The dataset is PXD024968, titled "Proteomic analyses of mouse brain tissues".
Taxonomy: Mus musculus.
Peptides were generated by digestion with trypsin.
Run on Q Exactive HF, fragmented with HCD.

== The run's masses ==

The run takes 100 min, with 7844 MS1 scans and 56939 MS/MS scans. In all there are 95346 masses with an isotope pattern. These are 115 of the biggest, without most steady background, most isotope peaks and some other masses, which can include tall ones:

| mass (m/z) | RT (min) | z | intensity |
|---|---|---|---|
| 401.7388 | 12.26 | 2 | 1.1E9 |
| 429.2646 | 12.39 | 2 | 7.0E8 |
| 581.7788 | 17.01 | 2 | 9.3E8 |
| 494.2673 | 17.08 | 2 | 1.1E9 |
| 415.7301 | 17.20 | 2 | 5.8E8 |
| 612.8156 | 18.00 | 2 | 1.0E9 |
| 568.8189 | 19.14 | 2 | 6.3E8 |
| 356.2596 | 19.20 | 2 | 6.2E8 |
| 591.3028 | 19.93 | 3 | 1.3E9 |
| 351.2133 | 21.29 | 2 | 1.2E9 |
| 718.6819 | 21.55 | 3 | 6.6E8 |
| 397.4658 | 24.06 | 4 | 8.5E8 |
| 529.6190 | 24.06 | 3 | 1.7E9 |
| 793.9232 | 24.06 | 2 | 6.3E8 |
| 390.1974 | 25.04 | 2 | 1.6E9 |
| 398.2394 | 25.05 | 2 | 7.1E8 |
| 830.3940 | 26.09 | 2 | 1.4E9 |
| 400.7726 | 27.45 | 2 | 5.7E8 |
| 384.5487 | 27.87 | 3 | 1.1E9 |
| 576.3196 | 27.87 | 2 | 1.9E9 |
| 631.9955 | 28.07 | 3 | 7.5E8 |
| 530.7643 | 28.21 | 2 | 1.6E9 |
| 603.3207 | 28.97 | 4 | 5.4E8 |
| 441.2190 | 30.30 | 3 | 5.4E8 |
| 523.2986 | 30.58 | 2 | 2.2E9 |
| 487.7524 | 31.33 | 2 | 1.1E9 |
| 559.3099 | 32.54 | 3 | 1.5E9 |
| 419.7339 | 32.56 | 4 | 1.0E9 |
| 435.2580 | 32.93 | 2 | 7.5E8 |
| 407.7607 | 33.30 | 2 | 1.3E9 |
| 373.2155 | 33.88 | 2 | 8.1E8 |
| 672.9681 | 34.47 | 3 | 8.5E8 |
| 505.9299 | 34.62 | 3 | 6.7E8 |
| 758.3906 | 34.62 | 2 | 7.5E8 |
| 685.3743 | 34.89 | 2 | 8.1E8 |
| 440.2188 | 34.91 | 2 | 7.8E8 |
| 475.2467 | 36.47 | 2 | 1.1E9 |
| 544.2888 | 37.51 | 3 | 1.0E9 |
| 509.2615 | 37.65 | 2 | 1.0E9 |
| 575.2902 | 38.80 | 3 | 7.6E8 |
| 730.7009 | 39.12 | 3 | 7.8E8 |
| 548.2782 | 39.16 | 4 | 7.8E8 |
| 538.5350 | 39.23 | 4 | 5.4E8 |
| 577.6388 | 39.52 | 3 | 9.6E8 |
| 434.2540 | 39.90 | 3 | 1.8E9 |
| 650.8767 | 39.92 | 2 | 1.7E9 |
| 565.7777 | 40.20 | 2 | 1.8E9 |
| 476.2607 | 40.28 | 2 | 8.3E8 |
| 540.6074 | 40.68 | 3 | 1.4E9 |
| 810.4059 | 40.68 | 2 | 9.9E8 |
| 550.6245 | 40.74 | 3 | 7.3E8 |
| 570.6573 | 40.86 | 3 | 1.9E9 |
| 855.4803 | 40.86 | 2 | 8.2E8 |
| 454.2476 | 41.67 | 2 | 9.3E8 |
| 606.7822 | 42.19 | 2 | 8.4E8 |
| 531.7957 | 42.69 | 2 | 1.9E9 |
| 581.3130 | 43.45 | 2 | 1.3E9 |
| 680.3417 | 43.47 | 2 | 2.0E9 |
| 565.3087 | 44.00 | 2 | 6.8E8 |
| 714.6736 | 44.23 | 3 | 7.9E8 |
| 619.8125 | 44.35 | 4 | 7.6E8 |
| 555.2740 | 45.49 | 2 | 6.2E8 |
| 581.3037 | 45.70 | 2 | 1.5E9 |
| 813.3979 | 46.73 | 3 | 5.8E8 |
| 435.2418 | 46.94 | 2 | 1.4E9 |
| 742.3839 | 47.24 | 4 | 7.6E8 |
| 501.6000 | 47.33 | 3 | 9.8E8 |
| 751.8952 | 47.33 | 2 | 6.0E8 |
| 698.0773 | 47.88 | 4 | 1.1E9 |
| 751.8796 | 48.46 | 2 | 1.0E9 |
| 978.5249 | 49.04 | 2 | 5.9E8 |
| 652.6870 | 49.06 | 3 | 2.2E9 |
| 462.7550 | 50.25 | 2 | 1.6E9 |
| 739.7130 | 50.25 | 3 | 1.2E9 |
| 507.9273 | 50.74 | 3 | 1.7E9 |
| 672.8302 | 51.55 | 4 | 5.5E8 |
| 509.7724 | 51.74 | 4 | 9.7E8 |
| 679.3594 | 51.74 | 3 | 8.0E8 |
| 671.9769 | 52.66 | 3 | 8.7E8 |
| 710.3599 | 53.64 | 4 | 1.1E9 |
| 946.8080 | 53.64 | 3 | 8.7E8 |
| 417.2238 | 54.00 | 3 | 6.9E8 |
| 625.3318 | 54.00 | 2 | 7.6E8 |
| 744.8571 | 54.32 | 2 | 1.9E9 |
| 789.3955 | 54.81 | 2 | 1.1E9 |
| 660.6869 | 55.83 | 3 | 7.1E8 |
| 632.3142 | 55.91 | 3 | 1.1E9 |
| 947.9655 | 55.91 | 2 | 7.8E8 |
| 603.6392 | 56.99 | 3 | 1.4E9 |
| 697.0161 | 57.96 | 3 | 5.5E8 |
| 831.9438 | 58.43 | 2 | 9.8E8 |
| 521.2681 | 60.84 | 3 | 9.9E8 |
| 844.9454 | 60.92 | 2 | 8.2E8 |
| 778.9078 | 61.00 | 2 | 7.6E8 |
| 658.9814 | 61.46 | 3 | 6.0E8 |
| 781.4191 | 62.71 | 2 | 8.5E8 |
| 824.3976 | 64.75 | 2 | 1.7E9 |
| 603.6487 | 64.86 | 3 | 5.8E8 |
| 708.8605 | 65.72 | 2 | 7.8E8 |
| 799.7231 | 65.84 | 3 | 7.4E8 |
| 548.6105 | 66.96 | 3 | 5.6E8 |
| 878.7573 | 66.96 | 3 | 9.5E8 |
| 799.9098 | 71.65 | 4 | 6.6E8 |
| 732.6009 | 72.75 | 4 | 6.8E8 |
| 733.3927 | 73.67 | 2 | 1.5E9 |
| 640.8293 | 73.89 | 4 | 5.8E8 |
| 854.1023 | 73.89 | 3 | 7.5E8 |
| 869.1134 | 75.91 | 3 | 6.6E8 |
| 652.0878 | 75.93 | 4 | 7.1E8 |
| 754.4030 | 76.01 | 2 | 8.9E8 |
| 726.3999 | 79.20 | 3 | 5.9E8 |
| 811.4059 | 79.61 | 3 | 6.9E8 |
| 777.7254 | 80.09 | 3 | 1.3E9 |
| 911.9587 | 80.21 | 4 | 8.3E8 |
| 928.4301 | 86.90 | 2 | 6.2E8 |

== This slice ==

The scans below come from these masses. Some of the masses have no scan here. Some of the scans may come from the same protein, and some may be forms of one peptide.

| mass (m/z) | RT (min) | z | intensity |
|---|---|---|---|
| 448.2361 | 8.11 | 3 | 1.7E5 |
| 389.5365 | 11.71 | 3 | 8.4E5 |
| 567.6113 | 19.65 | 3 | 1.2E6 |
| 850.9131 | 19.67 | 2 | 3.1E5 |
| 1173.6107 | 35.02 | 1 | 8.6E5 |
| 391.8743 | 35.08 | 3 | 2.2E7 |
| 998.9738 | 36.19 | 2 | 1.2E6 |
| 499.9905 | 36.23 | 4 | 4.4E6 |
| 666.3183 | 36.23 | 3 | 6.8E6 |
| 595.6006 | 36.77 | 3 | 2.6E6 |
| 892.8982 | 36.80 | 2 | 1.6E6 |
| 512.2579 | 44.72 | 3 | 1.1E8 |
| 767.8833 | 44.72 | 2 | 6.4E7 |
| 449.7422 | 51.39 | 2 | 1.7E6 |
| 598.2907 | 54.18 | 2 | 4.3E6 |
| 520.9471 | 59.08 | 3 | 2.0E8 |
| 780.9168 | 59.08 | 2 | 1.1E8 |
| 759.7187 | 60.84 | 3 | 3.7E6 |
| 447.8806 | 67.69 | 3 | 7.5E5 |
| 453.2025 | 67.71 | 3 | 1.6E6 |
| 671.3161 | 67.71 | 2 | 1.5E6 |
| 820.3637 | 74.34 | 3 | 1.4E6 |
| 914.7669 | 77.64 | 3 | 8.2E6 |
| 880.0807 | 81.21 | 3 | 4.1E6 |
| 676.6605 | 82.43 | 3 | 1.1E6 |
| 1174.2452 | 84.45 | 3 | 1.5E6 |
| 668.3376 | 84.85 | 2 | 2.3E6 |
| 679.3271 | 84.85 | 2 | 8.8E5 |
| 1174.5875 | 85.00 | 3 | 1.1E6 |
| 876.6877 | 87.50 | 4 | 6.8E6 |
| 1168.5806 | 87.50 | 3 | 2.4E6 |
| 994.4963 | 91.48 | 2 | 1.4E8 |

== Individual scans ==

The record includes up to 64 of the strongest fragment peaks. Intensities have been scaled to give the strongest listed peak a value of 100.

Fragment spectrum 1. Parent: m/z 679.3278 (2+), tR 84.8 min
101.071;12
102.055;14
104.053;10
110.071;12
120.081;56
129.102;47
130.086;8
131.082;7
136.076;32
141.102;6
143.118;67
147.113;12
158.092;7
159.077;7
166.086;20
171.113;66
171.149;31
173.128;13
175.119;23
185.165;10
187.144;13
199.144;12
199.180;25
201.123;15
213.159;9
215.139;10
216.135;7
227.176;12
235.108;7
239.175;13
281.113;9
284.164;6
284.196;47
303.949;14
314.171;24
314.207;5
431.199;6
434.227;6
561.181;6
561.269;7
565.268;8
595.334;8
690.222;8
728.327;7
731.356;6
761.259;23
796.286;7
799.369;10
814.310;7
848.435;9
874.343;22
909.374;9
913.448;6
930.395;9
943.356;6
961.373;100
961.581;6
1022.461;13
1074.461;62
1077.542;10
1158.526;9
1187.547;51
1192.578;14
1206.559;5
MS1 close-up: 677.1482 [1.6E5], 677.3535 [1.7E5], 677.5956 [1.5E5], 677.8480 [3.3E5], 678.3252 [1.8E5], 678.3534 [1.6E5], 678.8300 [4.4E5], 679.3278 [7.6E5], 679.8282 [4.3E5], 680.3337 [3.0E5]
Ranked matches:
1) AVLLSLAEEEDF + a sodium ion in place of a proton (+21.982 Da) (site open) [0.90]
From: Phosphorylase b kinase gamma catalytic chain, skeletal muscle/heart isoform (Phkg1, P07934)
Interpreted peaks: 102.06 = E immonium; 120.08 = F immonium; 143.12 = a2+; 166.09 = y1+; 171.11 = b2+; 173.13 = int(LS-CO); 185.17 = int(VL-CO); 199.18 = int(LL-CO); 201.12 = int(LS); 213.16 = int(VL); 227.18 = int(LL); 281.11 = y2+; 284.20 = b3+; 314.17 = int(LAE); 314.21 = int(LLS); 561.18 = y4+; 690.22 = y5+; 761.26 = y6+; 874.34 = y7+; 943.36 = y8-H2O+; 961.37 = y8+; 1074.46 = y9+; 1077.54 = b10+; 1187.55 = y10+; 1192.58 = b11+

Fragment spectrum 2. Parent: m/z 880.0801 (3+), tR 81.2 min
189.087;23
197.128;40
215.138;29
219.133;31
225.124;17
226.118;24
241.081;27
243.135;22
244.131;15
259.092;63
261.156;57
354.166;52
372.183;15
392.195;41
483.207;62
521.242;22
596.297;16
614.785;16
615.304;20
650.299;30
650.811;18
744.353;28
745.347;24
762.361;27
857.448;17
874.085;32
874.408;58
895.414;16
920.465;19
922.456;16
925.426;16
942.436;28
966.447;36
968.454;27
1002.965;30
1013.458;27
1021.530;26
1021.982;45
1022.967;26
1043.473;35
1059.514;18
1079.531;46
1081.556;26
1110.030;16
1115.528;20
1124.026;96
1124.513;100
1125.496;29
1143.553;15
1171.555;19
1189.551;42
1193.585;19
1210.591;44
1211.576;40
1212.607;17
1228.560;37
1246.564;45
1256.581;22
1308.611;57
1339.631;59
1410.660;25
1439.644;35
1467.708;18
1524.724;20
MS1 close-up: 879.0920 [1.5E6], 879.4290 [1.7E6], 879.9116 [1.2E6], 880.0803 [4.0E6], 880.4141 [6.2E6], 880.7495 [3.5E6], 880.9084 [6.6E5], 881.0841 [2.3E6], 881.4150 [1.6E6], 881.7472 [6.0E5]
Ranked matches: no reliable match

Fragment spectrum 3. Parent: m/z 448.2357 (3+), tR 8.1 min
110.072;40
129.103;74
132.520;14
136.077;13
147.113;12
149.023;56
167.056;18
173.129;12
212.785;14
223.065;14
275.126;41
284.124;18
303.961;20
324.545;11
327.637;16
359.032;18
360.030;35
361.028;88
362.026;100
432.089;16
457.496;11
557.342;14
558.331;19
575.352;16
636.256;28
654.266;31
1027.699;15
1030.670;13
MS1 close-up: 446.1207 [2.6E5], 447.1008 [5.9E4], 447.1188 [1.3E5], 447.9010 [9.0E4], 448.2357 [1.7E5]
Ranked matches:
1) HHYESLQTAKK isolated at M+1 [0.99]
From: Myc box-dependent-interacting protein 1 (Bin1, O08539)
Interpreted peaks: 110.07 = H immonium; 129.10 = y1-H2O+; 136.08 = Y immonium; 147.11 = y1+; 275.13 = b2+; 284.12 = b4++; 327.64 = b5++; 557.34 = y5-H2O+; 558.33 = y5-NH3+; 575.35 = y5+; 636.26 = b5-H2O+; 654.27 = b5+

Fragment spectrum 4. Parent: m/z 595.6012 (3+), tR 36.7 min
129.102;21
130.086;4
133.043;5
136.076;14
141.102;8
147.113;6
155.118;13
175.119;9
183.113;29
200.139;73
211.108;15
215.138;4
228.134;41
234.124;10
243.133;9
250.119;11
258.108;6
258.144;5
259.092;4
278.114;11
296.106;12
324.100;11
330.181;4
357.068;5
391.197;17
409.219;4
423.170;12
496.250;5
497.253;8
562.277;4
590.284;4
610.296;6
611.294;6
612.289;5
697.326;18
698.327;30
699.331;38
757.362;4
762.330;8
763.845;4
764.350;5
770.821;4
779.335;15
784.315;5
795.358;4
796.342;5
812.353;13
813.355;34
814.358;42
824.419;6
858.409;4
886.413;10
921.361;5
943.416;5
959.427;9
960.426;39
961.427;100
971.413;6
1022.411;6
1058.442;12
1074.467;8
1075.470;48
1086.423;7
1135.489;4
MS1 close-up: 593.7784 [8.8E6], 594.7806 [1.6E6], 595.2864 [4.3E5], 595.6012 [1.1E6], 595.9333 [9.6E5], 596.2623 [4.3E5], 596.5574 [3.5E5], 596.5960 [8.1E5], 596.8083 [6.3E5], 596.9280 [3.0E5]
Ranked matches:
1) NIC[Carbamidomethyl]YVITHGDAKDQE with a sodium ion in place of a proton (+21.982 Da); the site is not settled [0.90]
From: Myosin regulatory light chain 11 (Myl11, P97457)
Interpreted peaks: 133.04 = C(cam) immonium; 136.08 = Y immonium; 200.14 = a2+; 211.11 = b2-NH3+; 228.13 = b2+; 258.11 = y2-H2O+; 259.09 = y2-NH3+; 409.22 = int(ITHG); 423.17 = int(C[Carbamidomethyl]YV); 590.28 = y5+; 699.33 = y12++; 770.82 = y13-NH3++; 779.34 = y13++; 784.32 = y7+; 921.36 = y8+; 1022.41 = y9+; 1135.49 = y10+

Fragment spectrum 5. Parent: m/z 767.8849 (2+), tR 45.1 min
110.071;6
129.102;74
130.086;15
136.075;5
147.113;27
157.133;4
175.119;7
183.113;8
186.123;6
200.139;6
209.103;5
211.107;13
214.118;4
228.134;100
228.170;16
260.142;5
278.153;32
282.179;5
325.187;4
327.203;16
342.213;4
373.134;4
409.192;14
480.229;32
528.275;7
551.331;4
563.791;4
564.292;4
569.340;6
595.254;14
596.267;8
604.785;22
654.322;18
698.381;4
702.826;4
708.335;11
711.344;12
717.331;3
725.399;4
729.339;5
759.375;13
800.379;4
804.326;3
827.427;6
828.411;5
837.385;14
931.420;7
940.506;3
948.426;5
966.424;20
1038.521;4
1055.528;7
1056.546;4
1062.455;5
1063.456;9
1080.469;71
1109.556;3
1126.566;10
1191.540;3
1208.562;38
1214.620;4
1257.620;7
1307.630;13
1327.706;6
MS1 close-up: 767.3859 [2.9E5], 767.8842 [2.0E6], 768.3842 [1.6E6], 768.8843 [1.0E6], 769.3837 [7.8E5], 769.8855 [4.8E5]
Ranked matches:
1) LNVKNEELDAMMK [0.99]
From: Myosin regulatory light chain 11 (Myl11, P97457)
Interpreted peaks: 129.10 = y1-H2O+; 130.09 = y1-NH3+; 147.11 = y1+; 186.12 = int(NV-CO); 200.14 = a2+; 211.11 = b2-NH3+; 214.12 = int(NV); 228.13 = b2+; 228.17 = int(VK); 260.14 = y2-H2O+; 278.15 = y2+; 327.20 = b3+; 342.21 = int(NVK); 373.13 = int(NEE); 409.19 = y3+; 480.23 = y4+; 528.28 = b9++; 551.33 = b5-H2O+; 563.79 = b10++; 564.29 = b10++ M+1; 569.34 = b5+; 595.25 = y5+; 596.27 = y10-NH3++; 604.79 = y10++; 654.32 = y11++; 698.38 = b6+; 702.83 = y12-NH3++; 708.34 = y6+; 711.34 = y12++; 759.38 = prec-NH3++; 827.43 = b7+; 837.39 = y7+; 940.51 = b8+; 948.43 = y8-H2O+; 966.42 = y8+; 1038.52 = b9-NH3+; 1055.53 = b9+; 1062.46 = y9-H2O+; 1063.46 = y9-NH3+; 1080.47 = y9+; 1109.56 = b10-NH3+; 1126.57 = b10+; 1191.54 = y10-NH3+; 1208.56 = y10+; 1257.62 = b11+; 1307.63 = y11+

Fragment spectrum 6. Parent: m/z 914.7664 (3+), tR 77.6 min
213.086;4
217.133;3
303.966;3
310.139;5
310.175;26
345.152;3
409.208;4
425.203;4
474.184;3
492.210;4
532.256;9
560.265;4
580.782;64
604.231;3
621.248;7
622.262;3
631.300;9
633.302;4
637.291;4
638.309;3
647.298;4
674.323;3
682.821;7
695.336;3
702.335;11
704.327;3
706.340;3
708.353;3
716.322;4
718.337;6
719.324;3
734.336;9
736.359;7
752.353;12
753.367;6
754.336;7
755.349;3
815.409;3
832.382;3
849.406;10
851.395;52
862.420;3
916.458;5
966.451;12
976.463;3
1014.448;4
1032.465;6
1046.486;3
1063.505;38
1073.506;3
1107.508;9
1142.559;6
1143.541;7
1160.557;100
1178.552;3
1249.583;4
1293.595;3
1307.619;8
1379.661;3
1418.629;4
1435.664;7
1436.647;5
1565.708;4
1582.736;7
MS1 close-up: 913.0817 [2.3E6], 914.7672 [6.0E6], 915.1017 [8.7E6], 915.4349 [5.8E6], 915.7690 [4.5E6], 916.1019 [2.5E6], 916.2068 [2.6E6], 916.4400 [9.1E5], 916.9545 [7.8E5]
Ranked matches:
1) FSQEEIKNMWAAFPPDVGGNVDYK [0.99]
From: Myosin regulatory light chain 11 (Myl11, P97457)
Interpreted peaks: 213.09 = int(PD); 310.14 = int(PPD); 310.18 = y2+; 345.15 = b3-H2O+; 409.21 = int(PPDV); 425.20 = y3+; 474.18 = int(SQEE); 492.21 = b4+; 532.26 = y10++; 560.27 = int(KNMW); 580.78 = y11++; 604.23 = b5-NH3+; 621.25 = b5+; 638.31 = y5+; 647.30 = b10++; 682.82 = b11++; 695.34 = y6+; 706.34 = a6+; 716.32 = b6-H2O+; 718.34 = b12++; 734.34 = b6+; 752.35 = y7+; 862.42 = b7+; 966.45 = y9+; 976.46 = b8+; 1046.49 = y10-NH3+; 1063.51 = y10+; 1107.51 = b9+; 1142.56 = y11-H2O+; 1143.54 = y11-NH3+; 1160.56 = y11+; 1293.60 = b10+; 1307.62 = y12+; 1418.63 = b12-NH3+; 1435.66 = b12+; 1565.71 = b13-NH3+; 1582.74 = b13+

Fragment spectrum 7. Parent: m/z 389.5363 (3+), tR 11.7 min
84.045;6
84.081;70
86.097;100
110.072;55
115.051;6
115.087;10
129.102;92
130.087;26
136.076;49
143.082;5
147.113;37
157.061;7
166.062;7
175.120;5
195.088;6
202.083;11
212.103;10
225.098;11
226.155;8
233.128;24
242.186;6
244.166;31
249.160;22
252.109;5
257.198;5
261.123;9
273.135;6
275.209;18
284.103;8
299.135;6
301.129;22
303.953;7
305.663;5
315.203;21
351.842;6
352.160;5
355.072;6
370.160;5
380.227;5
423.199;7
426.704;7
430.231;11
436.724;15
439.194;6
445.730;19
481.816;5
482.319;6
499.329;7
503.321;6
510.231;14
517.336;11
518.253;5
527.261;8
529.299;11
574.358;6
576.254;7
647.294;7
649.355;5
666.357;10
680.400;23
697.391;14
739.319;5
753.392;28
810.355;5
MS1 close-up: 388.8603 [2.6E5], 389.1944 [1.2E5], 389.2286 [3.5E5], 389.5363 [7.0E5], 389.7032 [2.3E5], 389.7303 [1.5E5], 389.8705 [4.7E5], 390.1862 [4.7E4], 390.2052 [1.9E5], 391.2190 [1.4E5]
Ranked matches:
1) IYHSHVDAPK [0.99]
From: Ceruloplasmin (Cp, Q61147)
Interpreted peaks: 84.08 = K-NH3 immonium; 86.10 = L/I immonium; 110.07 = H immonium; 129.10 = y1-H2O+; 130.09 = y1-NH3+; 136.08 = Y immonium; 147.11 = y1+; 225.10 = int(HS); 226.16 = y2-H2O+; 244.17 = y2+; 249.16 = a2+; 273.14 = int(YH-CO); 301.13 = int(YH); 315.20 = y3+; 351.84 = y9+++; 352.16 = int(HVD); 423.20 = int(HVDA); 426.70 = b7++; 430.23 = y4+; 436.72 = y8-H2O++; 439.19 = int(SHVD); 445.73 = y8++; 518.25 = y9-H2O++; 527.26 = y9++; 529.30 = y5+; 666.36 = y6+; 753.39 = y7+

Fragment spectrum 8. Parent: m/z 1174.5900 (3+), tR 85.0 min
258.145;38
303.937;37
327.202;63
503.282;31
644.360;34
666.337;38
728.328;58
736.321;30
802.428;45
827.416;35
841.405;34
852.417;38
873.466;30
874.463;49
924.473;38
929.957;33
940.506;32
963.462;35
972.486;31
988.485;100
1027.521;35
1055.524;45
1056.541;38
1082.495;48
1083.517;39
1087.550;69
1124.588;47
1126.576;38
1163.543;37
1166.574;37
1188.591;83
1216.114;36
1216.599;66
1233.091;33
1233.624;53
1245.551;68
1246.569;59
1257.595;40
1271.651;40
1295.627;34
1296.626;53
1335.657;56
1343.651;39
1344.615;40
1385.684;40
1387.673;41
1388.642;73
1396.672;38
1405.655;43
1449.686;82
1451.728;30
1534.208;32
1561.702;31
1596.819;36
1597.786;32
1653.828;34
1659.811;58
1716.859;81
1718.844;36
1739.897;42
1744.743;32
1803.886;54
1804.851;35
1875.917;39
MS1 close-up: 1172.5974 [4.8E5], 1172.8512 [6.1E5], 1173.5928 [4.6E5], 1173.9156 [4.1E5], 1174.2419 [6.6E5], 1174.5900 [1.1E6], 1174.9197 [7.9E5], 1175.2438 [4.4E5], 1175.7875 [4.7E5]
Ranked matches:
1) LNVKNEELDAMMKEASGPINFTVFLTM[Oxidation]FGEK isolated at M+2 [0.90]
From: Myosin regulatory light chain 11 (Myl11, P97457)
Interpreted peaks: 258.15 = y2-H2O+; 327.20 = b3+; 728.33 = y6+; 827.42 = b7+; 841.41 = y7+; 924.47 = y8-CH4SO+; 940.51 = b8+; 988.49 = y8+; 1055.52 = b9+; 1087.55 = y9+; 1124.59 = y10-CH4SO+; 1126.58 = b10+; 1166.57 = b21++; 1188.59 = y10+; 1233.09 = y22++; 1257.60 = b11+; 1335.66 = y11+; 1387.67 = b25-H2O++; 1388.64 = b12+; 1449.69 = y12+; 1716.86 = b15+; 1739.90 = y16-CH4SO+; 1803.89 = b16+

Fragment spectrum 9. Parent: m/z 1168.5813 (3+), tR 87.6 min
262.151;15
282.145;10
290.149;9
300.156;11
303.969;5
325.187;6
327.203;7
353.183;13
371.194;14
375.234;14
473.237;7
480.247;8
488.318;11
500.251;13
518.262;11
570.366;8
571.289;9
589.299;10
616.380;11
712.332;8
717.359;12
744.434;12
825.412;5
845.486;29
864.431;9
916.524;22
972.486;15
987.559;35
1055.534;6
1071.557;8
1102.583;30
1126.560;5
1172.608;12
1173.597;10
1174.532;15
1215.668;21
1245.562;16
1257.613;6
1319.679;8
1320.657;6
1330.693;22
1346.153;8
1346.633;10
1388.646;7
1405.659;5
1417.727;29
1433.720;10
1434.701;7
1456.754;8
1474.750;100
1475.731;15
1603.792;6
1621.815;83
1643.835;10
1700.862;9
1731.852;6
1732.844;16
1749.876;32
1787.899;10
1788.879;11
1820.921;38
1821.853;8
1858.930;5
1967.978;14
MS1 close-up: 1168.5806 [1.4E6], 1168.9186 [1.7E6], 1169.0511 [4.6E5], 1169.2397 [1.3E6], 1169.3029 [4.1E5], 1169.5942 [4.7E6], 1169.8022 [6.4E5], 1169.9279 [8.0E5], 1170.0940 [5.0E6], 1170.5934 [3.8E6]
Compared with scan 5, this peptide measures about 1968.97 Da heavier. Recurring here: scan 5's b3+, b9+, b10+ and b11+.
Ranked matches:
1) LNVKNEELDAMMKEASGPINFTVFLTMFGEK [0.99]
From: Myosin regulatory light chain 11 (Myl11, P97457)
Interpreted peaks: 327.20 = b3+; 480.25 = y4+; 712.33 = y6+; 717.36 = y12++; 825.41 = y7+; 972.49 = y8+; 1055.53 = b9+; 1071.56 = y9+; 1126.56 = b10+; 1172.61 = y10+; 1257.61 = b11+; 1319.68 = y11+; 1388.65 = b12+; 1433.72 = y12+; 1643.84 = y14+; 1700.86 = y15+; 1787.90 = y16+; 1858.93 = y17+

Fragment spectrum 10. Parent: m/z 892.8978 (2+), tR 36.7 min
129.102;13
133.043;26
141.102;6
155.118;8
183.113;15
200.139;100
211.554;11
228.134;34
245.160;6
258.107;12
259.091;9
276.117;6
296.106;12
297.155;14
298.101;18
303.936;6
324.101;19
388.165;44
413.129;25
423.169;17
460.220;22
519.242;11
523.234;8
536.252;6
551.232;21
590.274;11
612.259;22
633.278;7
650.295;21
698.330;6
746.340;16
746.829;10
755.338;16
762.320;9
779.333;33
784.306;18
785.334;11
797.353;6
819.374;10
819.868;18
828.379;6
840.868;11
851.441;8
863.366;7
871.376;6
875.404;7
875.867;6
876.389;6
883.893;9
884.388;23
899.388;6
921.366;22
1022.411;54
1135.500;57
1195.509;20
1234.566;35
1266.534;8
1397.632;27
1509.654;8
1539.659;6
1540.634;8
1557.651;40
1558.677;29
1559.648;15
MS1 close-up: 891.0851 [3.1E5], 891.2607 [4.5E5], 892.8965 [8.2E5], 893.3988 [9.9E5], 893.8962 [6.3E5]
The same neutral mass as scan 4, in a different charge state and at about the same time. Shared peaks include that scan's b2+, y5+, y7+, y8+, y9+, y10+ and y13++.
Ranked matches:
1) NIC[Carbamidomethyl]YVITHGDAKDQE and a sodium ion in place of a proton (+21.982 Da), position not fixed by the fragments [0.90]
From: Myosin regulatory light chain 11 (Myl11, P97457)
Interpreted peaks: 133.04 = C(cam) immonium; 200.14 = a2+; 228.13 = b2+; 258.11 = y2-H2O+; 259.09 = y2-NH3+; 276.12 = y2+; 296.11 = int(C[Carbamidomethyl]Y-CO); 324.10 = int(C[Carbamidomethyl]Y); 388.17 = b3+; 423.17 = int(C[Carbamidomethyl]YV); 519.24 = y4+; 523.23 = a4+; 536.25 = int(IC[Carbamidomethyl]YV); 551.23 = b4+; 590.27 = y5+; 633.28 = b5-NH3+; 650.30 = b5+; 746.34 = b6-NH3+; 746.83 = b13-NH3++; 755.34 = b13++; 779.33 = y13++; 784.31 = y7+; 819.37 = b14++; 883.89 = prec-H2O++; 884.39 = prec-NH3++; 921.37 = y8+; 1022.41 = y9+; 1135.50 = y10+; 1195.51 = b10+; 1234.57 = y11+; 1266.53 = b11+; 1397.63 = y12+; 1509.65 = b13+; 1539.66 = y13-H2O+; 1540.63 = y13-NH3+; 1557.65 = y13+

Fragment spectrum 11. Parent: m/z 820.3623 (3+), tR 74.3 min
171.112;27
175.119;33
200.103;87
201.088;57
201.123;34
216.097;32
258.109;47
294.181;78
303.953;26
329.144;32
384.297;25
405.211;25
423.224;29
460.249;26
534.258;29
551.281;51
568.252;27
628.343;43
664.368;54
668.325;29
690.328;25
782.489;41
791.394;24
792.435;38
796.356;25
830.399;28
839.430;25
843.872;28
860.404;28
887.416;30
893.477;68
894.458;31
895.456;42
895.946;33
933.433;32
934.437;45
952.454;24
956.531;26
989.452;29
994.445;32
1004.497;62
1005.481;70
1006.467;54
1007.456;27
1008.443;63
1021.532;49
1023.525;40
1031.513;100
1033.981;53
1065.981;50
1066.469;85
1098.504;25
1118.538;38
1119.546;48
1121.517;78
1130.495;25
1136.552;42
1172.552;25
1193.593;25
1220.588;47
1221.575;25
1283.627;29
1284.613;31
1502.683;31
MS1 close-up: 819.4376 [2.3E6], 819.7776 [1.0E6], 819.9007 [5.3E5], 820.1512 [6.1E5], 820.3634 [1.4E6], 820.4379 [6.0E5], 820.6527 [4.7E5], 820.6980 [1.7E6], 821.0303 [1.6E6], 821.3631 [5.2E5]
Ranked matches:
1) AGAEGSSNVFSM[Oxidation]FDQTQIQEFK, carrying a sodium ion in place of a proton (+21.982 Da) at an undetermined site [0.90]
From: Myosin regulatory light chain 11 (Myl11, P97457)
Interpreted peaks: 200.10 = b3+; 258.11 = int(GAE); 294.18 = y2+; 329.14 = b4+; 405.21 = y3-H2O+; 423.22 = y3+; 534.26 = y4-NH3+; 551.28 = y4+; 664.37 = y5+; 792.44 = y6+; 843.87 = y13++; 893.48 = y7+; 1004.50 = y8-NH3+; 1007.46 = b11+; 1021.53 = y8+; 1033.98 = y18-CH4SO++; 1065.98 = y18++; 1098.50 = y19-CH4SO++; 1130.50 = y19++

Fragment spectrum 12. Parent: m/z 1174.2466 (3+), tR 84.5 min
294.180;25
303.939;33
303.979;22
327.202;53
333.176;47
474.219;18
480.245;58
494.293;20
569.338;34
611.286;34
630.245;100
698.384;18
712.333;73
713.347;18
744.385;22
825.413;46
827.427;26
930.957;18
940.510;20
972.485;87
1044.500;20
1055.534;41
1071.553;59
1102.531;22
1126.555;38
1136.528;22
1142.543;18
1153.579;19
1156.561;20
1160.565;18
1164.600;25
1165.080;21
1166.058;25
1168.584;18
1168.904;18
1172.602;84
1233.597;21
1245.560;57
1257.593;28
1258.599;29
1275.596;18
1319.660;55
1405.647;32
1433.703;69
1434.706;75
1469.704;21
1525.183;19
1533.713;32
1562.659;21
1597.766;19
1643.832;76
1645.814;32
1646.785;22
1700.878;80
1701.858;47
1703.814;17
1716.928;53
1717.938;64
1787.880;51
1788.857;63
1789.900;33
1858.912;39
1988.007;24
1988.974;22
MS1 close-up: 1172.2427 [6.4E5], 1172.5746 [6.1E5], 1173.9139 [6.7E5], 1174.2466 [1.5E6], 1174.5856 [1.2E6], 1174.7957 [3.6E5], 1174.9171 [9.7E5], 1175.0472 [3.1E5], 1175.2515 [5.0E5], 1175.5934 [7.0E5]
Ranked matches:
1) LNVKNEELDAMM[Oxidation]KEASGPINFTVFLTMFGEK isolated at M+1 [0.65]
2) LNVKNEELDAM[Oxidation]MKEASGPINFTVFLTMFGEK isolated at M+1 [0.15]
3) LNVKNEELDAMM[Oxidation]KEASGPIN[Deamidated]FTVFLTMFGEK [0.15]
From: Myosin regulatory light chain 11 (Myl11, P97457)
Interpreted peaks, assuming the first: 327.20 = b3+; 333.18 = y3+; 480.25 = y4+; 569.34 = b5+; 611.29 = y5+; 698.38 = b6+; 712.33 = y6+; 825.41 = y7+; 827.43 = b7+; 940.51 = b8+; 972.49 = y8+; 1055.53 = b9+; 1071.55 = y9+; 1126.56 = b10+; 1166.06 = b21-NH3++; 1172.60 = y10+; 1257.59 = b11+; 1258.60 = b11+ M+1; 1319.66 = y11+; 1433.70 = y12+; 1434.71 = y12+ M+1; 1643.83 = y14+; 1646.79 = y29++; 1700.88 = y15+; 1703.81 = y30++; 1787.88 = y16+; 1858.91 = y17+; 1988.01 = y18+

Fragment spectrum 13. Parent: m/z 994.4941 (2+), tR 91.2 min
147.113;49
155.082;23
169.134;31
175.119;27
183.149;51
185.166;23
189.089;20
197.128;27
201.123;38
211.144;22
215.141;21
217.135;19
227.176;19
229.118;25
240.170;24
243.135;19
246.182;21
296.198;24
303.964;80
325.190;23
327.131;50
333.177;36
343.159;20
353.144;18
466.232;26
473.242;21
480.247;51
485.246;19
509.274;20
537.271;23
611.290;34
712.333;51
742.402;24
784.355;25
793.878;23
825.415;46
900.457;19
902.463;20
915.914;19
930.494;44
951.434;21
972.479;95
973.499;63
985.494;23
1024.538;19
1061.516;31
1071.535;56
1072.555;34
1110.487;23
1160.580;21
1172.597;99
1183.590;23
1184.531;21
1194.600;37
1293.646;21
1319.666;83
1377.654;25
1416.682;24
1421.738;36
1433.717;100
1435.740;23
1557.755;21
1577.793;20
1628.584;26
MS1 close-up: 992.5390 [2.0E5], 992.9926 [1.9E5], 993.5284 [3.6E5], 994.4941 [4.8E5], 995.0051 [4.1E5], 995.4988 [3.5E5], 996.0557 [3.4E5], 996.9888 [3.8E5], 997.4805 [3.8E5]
Relative to scan 9, this peptide measures about 1515.75 Da lighter. Shared peaks include that scan's y4+, y6+, y7+, y8+, y9+, y10+, y11+ and y12+.
Ranked matches:
1) EASGPINFTVFLTMFGEK [0.99]
From: Myosin regulatory light chain 11 (Myl11, P97457)
Interpreted peaks: 147.11 = y1+; 325.19 = int(PIN); 327.13 = b4-H2O+; 333.18 = y3+; 480.25 = y4+; 537.27 = b6-H2O+; 611.29 = y5+; 712.33 = y6+; 825.42 = y7+; 972.48 = y8+; 985.49 = prec-H2O++; 1071.54 = y9+; 1172.60 = y10+; 1319.67 = y11+; 1416.68 = y12-NH3+; 1433.72 = y12+

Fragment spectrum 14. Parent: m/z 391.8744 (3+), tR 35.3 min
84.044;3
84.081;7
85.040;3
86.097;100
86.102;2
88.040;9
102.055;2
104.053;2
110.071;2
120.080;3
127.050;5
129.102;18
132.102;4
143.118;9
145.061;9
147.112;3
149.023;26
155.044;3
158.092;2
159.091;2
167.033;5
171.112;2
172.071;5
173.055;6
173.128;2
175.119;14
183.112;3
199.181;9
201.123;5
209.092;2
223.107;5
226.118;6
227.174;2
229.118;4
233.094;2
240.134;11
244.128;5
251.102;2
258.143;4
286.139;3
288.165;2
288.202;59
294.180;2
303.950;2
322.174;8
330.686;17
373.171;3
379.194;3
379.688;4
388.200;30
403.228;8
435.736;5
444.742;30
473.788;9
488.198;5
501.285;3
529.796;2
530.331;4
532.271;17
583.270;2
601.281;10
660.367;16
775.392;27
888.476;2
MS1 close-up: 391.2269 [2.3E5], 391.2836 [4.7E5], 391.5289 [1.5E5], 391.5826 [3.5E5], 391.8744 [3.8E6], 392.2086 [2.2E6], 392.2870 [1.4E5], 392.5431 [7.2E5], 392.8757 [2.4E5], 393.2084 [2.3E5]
Ranked matches:
1) DGIIDKEDLR [0.99]
From: Myosin regulatory light chain 11 (Myl11, P97457)
Interpreted peaks: 84.04 = E-H2O immonium; 84.08 = K-NH3 immonium; 86.10 = L/I immonium; 88.04 = a1+; 102.06 = E immonium; 143.12 = int(GI-CO); 145.06 = a2+; 155.04 = b2-H2O+; 158.09 = y1-NH3+; 171.11 = int(GI); 173.06 = b2+; 175.12 = y1+; 199.18 = int(II-CO); 201.12 = int(ID-CO); 227.17 = int(II); 229.12 = int(ID); 244.13 = int(DK); 258.14 = a3+; 286.14 = b3+; 288.20 = y2+; 322.17 = y5-NH3++; 330.69 = y5++; 373.17 = int(DKE); 379.19 = y6-H2O++; 379.69 = y6-NH3++; 388.20 = y6++; 403.23 = y3+; 435.74 = y7-H2O++; 444.74 = y7++; 488.20 = int(DKED); 501.29 = y8++; 529.80 = y9++; 532.27 = y4+; 660.37 = y5+; 775.39 = y6+; 888.48 = y7+

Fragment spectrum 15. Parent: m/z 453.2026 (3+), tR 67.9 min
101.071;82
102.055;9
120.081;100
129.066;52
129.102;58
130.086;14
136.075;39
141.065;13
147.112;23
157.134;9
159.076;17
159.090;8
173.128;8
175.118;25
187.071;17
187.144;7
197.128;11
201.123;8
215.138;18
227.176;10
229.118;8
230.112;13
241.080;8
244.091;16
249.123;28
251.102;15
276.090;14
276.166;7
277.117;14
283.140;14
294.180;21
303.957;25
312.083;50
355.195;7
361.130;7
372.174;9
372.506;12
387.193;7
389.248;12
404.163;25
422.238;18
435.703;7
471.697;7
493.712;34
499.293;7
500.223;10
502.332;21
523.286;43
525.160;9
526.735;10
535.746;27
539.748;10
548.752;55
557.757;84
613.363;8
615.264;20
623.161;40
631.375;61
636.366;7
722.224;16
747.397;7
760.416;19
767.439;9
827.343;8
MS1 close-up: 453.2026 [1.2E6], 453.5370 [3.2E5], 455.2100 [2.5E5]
Ranked matches:
1) GADPEDVITGAFK + a calcium ion in place of two protons (+37.947 Da) (site open) [0.90]
From: Myosin regulatory light chain 11 (Myl11, P97457)
Interpreted peaks: 101.07 = a2+; 120.08 = F immonium; 129.07 = b2+; 129.10 = y1-H2O+; 130.09 = y1-NH3+; 141.07 = int(TG-H2O); 147.11 = y1+; 159.08 = int(TG); 187.07 = int(AD); 187.14 = int(IT-CO); 197.13 = int(IT-H2O); 215.14 = int(IT); 230.11 = int(TGA); 244.09 = b3+; 294.18 = y2+; 372.17 = y10+++; 372.51 = y10+++ M+1; 422.24 = y4+; 500.22 = y9-H2O++; 523.29 = y5+; 548.75 = y10-H2O++; 557.76 = y10++; 615.26 = y11++; 623.16 = b6+; 636.37 = y6+; 722.22 = b7+

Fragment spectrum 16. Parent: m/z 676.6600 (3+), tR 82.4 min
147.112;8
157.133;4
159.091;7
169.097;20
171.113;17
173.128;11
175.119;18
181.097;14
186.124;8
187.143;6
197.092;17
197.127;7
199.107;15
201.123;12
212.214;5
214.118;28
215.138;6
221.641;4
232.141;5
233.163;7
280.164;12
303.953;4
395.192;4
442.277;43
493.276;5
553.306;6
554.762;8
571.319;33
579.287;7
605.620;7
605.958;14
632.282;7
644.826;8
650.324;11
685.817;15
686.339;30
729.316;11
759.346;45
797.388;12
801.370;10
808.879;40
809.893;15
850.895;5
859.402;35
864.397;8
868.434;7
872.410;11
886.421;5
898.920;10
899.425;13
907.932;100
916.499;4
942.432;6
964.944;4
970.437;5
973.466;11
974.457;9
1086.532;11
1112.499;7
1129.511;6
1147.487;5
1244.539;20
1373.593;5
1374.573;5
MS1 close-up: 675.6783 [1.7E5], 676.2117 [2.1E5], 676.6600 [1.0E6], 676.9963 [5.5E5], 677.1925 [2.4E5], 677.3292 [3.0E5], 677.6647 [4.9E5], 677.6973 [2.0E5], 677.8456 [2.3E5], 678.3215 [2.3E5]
Ranked matches:
1) VNPTVFFDITADDEPLGR and a sodium ion in place of a proton (+21.982 Da), position not fixed by the fragments [0.90]
From: Peptidyl-prolyl cis-trans isomerase A (Ppia, P17742)
Interpreted peaks: 171.11 = int(LG); 173.13 = int(TV-CO); 175.12 = y1+; 181.10 = int(PT-H2O); 186.12 = a2+; 187.14 = int(IT-CO); 197.09 = b2-NH3+; 197.13 = int(IT-H2O); 199.11 = int(PT); 201.12 = int(TV); 214.12 = b2+; 215.14 = int(IT); 221.64 = y4++; 232.14 = y2+; 395.19 = b4-NH3+; 442.28 = y4+; 493.28 = b5-H2O+; 553.31 = y5-H2O+; 571.32 = y5+; 605.62 = y16+++; 605.96 = y16+++ M+1; 685.82 = y12++; 686.34 = y6+; 729.32 = int(PTVFFD[Cation:Na]); 759.35 = y13++; 801.37 = y7+; 808.88 = y14++; 850.90 = y15-NH3++; 859.40 = y15++; 872.41 = y8+; 898.92 = y16-H2O++; 899.43 = y16-NH3++; 907.93 = y16++; 942.43 = b8+; 964.94 = y17++; 973.47 = y9+; 1086.53 = y10+

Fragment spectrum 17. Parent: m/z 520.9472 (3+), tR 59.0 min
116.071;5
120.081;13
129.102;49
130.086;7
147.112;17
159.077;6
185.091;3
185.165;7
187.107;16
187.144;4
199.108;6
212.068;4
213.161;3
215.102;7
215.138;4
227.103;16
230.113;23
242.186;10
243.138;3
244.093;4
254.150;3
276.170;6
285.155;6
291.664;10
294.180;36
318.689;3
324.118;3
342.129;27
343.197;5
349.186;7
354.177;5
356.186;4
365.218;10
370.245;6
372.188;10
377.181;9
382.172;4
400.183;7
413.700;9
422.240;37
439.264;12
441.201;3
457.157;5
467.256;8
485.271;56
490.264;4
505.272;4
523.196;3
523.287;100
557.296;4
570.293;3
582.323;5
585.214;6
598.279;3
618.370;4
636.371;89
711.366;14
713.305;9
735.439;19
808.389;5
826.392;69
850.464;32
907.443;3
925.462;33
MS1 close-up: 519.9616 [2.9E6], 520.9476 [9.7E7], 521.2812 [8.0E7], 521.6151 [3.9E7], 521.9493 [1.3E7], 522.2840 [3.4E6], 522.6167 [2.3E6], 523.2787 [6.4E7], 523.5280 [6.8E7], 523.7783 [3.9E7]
Against scan 15, the neutral mass is about 203.23 Da heavier. Recurring here: that scan's y1+, y2+, y4+, y5+ and y6+. Shifted by that mass: scan 15's b6+ to 826.39 (b8+ here), b7+ to 925.46 (b9+ here).
Ranked matches:
1) LKGADPEDVITGAFK [0.99]
From: Myosin regulatory light chain 11 (Myl11, P97457)
Interpreted peaks: 120.08 = F immonium; 129.10 = y1-H2O+; 130.09 = y1-NH3+; 147.11 = y1+; 159.08 = int(TG); 185.17 = int(VI-CO); 187.11 = int(DV-CO); 187.14 = int(IT-CO); 199.11 = int(PE-CO); 213.16 = int(VI); 215.10 = int(DV); 215.14 = int(IT); 227.10 = int(PE); 230.11 = int(TGA); 242.19 = b2+; 243.14 = b5++; 244.09 = int(GAD); 276.17 = y2-H2O+; 291.66 = b6++; 294.18 = y2+; 318.69 = y6++; 324.12 = int(DPE-H2O); 342.13 = int(DPE); 343.20 = int(ITGA); 356.19 = b7++; 365.22 = y3+; 370.25 = b4+; 372.19 = int(KGAD); 377.18 = int(TGAF); 413.70 = b8++; 422.24 = y4+; 457.16 = int(DPED); 467.26 = b5-H2O+; 485.27 = b5+; 505.27 = y5-H2O+; 523.29 = y5+; 582.32 = b6+; 636.37 = y6+; 711.37 = b7+; 735.44 = y7+; 808.39 = b8-H2O+; 826.39 = b8+; 850.46 = y8+; 907.44 = b9-H2O+; 925.46 = b9+

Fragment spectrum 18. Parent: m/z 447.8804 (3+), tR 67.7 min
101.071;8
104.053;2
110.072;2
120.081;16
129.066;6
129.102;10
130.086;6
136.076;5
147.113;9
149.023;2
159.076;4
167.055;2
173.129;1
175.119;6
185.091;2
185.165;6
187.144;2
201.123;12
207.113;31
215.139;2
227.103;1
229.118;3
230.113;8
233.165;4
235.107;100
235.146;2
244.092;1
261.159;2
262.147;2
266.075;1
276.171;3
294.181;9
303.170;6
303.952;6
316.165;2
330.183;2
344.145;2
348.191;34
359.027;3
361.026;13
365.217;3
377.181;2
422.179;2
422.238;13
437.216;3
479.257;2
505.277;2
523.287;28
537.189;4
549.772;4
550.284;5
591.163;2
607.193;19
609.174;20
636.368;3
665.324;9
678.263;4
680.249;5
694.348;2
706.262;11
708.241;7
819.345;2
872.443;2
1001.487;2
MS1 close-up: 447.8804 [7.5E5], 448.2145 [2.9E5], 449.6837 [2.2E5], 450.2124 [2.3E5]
Compared with scan 15, this peptide measures about 15.97 Da lighter. The peaks in common include that scan's b2+, b3+, y1+, y2+, y4+, y5+ and y6+. Shifted by that mass, divided by the ion's charge: that scan's b6+ to 607.19, b7+ to 706.26, y10++ to 549.77.
Ranked matches:
1) GADPEDVITGAFK, carrying a sodium ion in place of a proton (+21.982 Da) at an undetermined site [0.90]
From: Myosin regulatory light chain 11 (Myl11, P97457)
Interpreted peaks: 101.07 = a2+; 120.08 = F immonium; 129.07 = b2+; 129.10 = y1-H2O+; 130.09 = y1-NH3+; 147.11 = y1+; 230.11 = int(TGA); 244.09 = b3+; 262.15 = y5++; 276.17 = y2-H2O+; 294.18 = y2+; 348.19 = y3-NH3+; 365.22 = y3+; 377.18 = int(TGAF); 422.24 = y4+; 505.28 = y5-H2O+; 523.29 = y5+; 549.77 = y10++; 607.19 = b6+; 636.37 = y6+; 678.26 = a7+; 706.26 = b7+; 819.35 = b8+; 872.44 = y8+; 1001.49 = y9+

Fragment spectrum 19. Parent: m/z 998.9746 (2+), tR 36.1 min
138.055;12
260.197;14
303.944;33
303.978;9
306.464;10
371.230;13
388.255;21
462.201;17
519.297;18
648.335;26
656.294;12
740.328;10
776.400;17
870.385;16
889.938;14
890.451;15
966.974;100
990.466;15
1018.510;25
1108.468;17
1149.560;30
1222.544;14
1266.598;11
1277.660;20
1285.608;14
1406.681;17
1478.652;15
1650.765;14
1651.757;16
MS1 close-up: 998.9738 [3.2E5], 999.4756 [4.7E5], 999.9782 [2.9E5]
Ranked matches:
1) AM[Oxidation]KDEEKMELQEMQLK [0.99]
From: Tropomyosin beta chain (Tpm2, P58774)
Interpreted peaks: 260.20 = y2+; 371.23 = y3-NH3+; 388.26 = y3+; 462.20 = b4+; 519.30 = y4+; 648.34 = y5+; 776.40 = y6+; 889.94 = y14++; 966.97 = prec-CH4SO++; 990.47 = prec-NH3++; 1018.51 = y8+; 1108.47 = b9+; 1149.56 = y9+; 1277.66 = y10+; 1285.61 = b11-CH4SO+; 1406.68 = y11+; 1478.65 = b12+; 1650.77 = y13+; 1651.76 = y13+ M+1

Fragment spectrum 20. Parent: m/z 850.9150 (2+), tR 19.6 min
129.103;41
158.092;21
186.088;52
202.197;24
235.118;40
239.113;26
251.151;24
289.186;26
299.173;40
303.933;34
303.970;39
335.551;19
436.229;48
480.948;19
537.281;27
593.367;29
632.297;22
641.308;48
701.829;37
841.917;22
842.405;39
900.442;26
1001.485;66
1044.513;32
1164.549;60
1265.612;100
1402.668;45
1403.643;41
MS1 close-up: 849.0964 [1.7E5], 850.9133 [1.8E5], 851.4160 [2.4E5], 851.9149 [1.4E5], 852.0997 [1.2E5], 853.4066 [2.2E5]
Ranked matches:
1) NAIHTYTQAGSHMAAK [0.99]
From: Catalase (Cat, P24270)
Interpreted peaks: 129.10 = y1-H2O+; 158.09 = a2+; 186.09 = b2+; 239.11 = int(HT); 251.15 = int(IH); 289.19 = y3+; 299.17 = b3+; 436.23 = b4+; 537.28 = b5+; 632.30 = b12-H2O++; 641.31 = b12++; 701.83 = y13++; 841.92 = prec-H2O++; 842.41 = prec-NH3++; 900.44 = y9+; 1001.49 = y10+; 1164.55 = y11+; 1265.61 = y12+; 1402.67 = y13+

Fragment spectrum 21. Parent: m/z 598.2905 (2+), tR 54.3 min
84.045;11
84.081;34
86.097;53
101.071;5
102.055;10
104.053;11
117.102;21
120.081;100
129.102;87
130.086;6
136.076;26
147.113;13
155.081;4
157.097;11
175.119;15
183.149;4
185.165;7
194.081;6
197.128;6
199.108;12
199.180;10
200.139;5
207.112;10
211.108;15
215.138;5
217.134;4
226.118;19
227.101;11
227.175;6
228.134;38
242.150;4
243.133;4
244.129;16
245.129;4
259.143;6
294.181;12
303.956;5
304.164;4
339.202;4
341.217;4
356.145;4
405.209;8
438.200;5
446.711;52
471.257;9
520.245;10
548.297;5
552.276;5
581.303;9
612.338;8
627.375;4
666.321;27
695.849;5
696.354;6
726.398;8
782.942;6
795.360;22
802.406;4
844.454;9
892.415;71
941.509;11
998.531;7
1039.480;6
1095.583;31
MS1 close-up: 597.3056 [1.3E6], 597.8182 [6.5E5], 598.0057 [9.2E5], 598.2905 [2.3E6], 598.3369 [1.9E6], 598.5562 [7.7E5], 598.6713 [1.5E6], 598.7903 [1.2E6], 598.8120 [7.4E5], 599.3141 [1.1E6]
Ranked matches:
1) GVFPENFTER [0.99]
From: Myc box-dependent-interacting protein 1 (Bin1, O08539)
Interpreted peaks: 84.05 = E-H2O immonium; 102.06 = E immonium; 120.08 = F immonium; 129.10 = a2+; 157.10 = b2+; 175.12 = y1+; 199.11 = int(PE-CO); 217.13 = int(FP-CO); 227.10 = int(PE); 245.13 = int(FP); 304.16 = b3+; 405.21 = y3+; 438.20 = y7-NH3++; 446.71 = y7++; 520.25 = y8++; 552.28 = y4+; 666.32 = y5+; 795.36 = y6+; 892.42 = b8+; 1039.48 = y8+
Another precursor seems to contribute: VQILDKPGPPGGPIEFK (3+), giving 147.11 = y1+; 228.13 = b2+; 294.18 = y2+; 341.22 = b3+; 844.45 = y8+; 941.51 = y9+; 998.53 = y10+; 1095.58 = y11+

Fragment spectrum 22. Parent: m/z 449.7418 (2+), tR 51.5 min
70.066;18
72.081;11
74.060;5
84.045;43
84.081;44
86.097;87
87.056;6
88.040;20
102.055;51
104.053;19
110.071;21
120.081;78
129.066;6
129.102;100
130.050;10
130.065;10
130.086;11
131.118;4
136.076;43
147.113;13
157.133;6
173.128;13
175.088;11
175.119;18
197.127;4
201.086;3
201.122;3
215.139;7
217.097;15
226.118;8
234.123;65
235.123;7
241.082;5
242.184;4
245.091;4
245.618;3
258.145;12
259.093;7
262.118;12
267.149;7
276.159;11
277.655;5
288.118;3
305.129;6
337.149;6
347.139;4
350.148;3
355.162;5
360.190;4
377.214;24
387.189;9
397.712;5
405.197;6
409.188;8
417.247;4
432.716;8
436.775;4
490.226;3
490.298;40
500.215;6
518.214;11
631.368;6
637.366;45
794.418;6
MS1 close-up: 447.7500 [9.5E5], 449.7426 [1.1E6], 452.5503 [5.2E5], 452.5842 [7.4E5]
Ranked matches:
1) NFFLTTR [0.95]
From: Calpain-2 catalytic subunit (Capn2, O08529)
Interpreted peaks: 74.06 = T immonium; 86.10 = L/I immonium; 87.06 = a1+; 120.08 = F immonium; 175.12 = y1+; 234.12 = a2+; 245.09 = b2-NH3+; 262.12 = b2+; 360.19 = y3-NH3+; 377.21 = y3+; 409.19 = b3+; 490.30 = y4+; 637.37 = y5+

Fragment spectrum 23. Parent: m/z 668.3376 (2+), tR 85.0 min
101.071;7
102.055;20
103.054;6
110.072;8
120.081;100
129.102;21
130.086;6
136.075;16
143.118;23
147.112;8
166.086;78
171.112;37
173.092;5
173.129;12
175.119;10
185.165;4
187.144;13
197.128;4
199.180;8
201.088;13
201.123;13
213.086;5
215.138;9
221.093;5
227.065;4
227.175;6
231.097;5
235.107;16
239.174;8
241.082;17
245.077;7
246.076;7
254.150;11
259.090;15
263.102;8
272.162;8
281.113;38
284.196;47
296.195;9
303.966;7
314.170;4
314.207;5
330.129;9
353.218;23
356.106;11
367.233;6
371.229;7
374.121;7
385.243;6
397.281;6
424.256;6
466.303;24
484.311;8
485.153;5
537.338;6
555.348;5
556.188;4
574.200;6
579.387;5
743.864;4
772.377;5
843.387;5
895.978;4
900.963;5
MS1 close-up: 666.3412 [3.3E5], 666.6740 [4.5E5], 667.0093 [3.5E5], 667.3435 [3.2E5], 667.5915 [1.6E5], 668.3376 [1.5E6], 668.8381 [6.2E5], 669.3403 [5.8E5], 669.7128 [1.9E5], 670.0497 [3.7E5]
Against scan 1, this peptide measures about 21.98 Da lighter. Recurring here: scan 1's b2+, b3+, y1+ and y2+.
Ranked matches:
1) AVLLSLAEEEDF [0.99]
From: Phosphorylase b kinase gamma catalytic chain, skeletal muscle/heart isoform (Phkg1, P07934)
Interpreted peaks: 102.06 = E immonium; 120.08 = F immonium; 143.12 = a2+; 166.09 = y1+; 171.11 = b2+; 173.09 = int(AE-CO); 173.13 = int(LS-CO); 199.18 = int(LL-CO); 201.09 = int(AE); 201.12 = int(LS); 227.07 = int(ED-H2O); 227.18 = int(LL); 231.10 = int(EE-CO); 241.08 = int(EE-H2O); 245.08 = int(ED); 254.15 = int(SLA-H2O); 259.09 = int(EE); 263.10 = y2-H2O+; 272.16 = int(SLA); 281.11 = y2+; 284.20 = b3+; 296.20 = int(LLS-H2O); 314.17 = int(LAE); 314.21 = int(LLS); 330.13 = int(AEE); 356.11 = int(EED-H2O); 374.12 = int(EED); 385.24 = int(LSLA); 397.28 = b4+; 466.30 = b5-H2O+; 484.31 = b5+; 579.39 = b6-H2O+

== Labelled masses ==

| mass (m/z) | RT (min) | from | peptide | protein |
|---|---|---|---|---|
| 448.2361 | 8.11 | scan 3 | HHYESLQTAKK isolated at M+1 | Bin1 |
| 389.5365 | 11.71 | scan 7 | IYHSHVDAPK | Cp |
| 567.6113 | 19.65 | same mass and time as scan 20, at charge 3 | NAIHTYTQAGSHMAAK | Cat |
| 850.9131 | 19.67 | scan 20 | NAIHTYTQAGSHMAAK | Cat |
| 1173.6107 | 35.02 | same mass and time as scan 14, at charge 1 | DGIIDKEDLR | Myl11 |
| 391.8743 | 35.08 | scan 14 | DGIIDKEDLR | Myl11 |
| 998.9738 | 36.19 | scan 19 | AM[Oxidation]KDEEKMELQEMQLK | Tpm2 |
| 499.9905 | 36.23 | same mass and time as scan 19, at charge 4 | AM[Oxidation]KDEEKMELQEMQLK | Tpm2 |
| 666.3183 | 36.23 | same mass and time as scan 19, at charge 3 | AM[Oxidation]KDEEKMELQEMQLK | Tpm2 |
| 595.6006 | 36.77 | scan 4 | NIC[Carbamidomethyl]YVITHGDAKDQE, carrying a sodium ion in place of a proton (+21.982 Da) at an undetermined site | Myl11 |
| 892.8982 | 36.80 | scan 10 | NIC[Carbamidomethyl]YVITHGDAKDQE and a sodium ion in place of a proton (+21.982 Da), position not fixed by the fragments | Myl11 |
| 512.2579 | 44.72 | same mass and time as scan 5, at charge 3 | LNVKNEELDAMMK | Myl11 |
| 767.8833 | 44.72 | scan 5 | LNVKNEELDAMMK | Myl11 |
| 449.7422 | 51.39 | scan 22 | NFFLTTR | Capn2 |
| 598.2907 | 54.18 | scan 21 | GVFPENFTER | Bin1 |
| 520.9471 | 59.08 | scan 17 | LKGADPEDVITGAFK | Myl11 |
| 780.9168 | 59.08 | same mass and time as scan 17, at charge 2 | LKGADPEDVITGAFK | Myl11 |
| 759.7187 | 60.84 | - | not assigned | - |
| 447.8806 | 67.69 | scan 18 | GADPEDVITGAFK, carrying a sodium ion in place of a proton (+21.982 Da) at an undetermined site | Myl11 |
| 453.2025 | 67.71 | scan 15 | GADPEDVITGAFK with a calcium ion in place of two protons (+37.947 Da) (unlocalised) | Myl11 |
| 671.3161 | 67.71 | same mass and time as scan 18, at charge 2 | GADPEDVITGAFK and a sodium ion in place of a proton (+21.982 Da), position not fixed by the fragments | Myl11 |
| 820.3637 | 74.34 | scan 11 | AGAEGSSNVFSM[Oxidation]FDQTQIQEFK + a sodium ion in place of a proton (+21.982 Da) (site open) | Myl11 |
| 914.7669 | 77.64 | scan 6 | FSQEEIKNMWAAFPPDVGGNVDYK | Myl11 |
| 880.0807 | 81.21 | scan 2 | not assigned | - |
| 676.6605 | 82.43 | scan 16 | VNPTVFFDITADDEPLGR, carrying a sodium ion in place of a proton (+21.982 Da) at an undetermined site | Ppia |
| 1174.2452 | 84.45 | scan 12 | LNVKNEELDAMM[Oxidation]KEASGPINFTVFLTMFGEK isolated at M+1 (modification uncertain) | Myl11 |
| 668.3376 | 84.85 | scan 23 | AVLLSLAEEEDF | Phkg1 |
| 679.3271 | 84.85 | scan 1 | AVLLSLAEEEDF + a sodium ion in place of a proton (+21.982 Da) (site open) | Phkg1 |
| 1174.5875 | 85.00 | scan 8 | LNVKNEELDAMMKEASGPINFTVFLTM[Oxidation]FGEK isolated at M+2 | Myl11 |
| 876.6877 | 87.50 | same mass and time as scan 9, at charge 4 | LNVKNEELDAMMKEASGPINFTVFLTMFGEK | Myl11 |
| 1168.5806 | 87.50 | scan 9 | LNVKNEELDAMMKEASGPINFTVFLTMFGEK | Myl11 |
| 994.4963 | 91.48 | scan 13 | EASGPINFTVFLTMFGEK | Myl11 |

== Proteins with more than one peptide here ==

- Scans 3 and 21: 2 peptides of Myc box-dependent-interacting protein 1 (Bin1, O08539). These scans cover residues 155-165 and 577-586 of its 588 residues.
- Scans 4, 5, 6, 8, 9, 10, 11, 12, 13, 14, 15, 17 and 18: 9 peptides of Myosin regulatory light chain 11 (Myl11, P97457). These scans cover residues 10-31, 42-51, 60-105 and 131-169 of its 169 residues.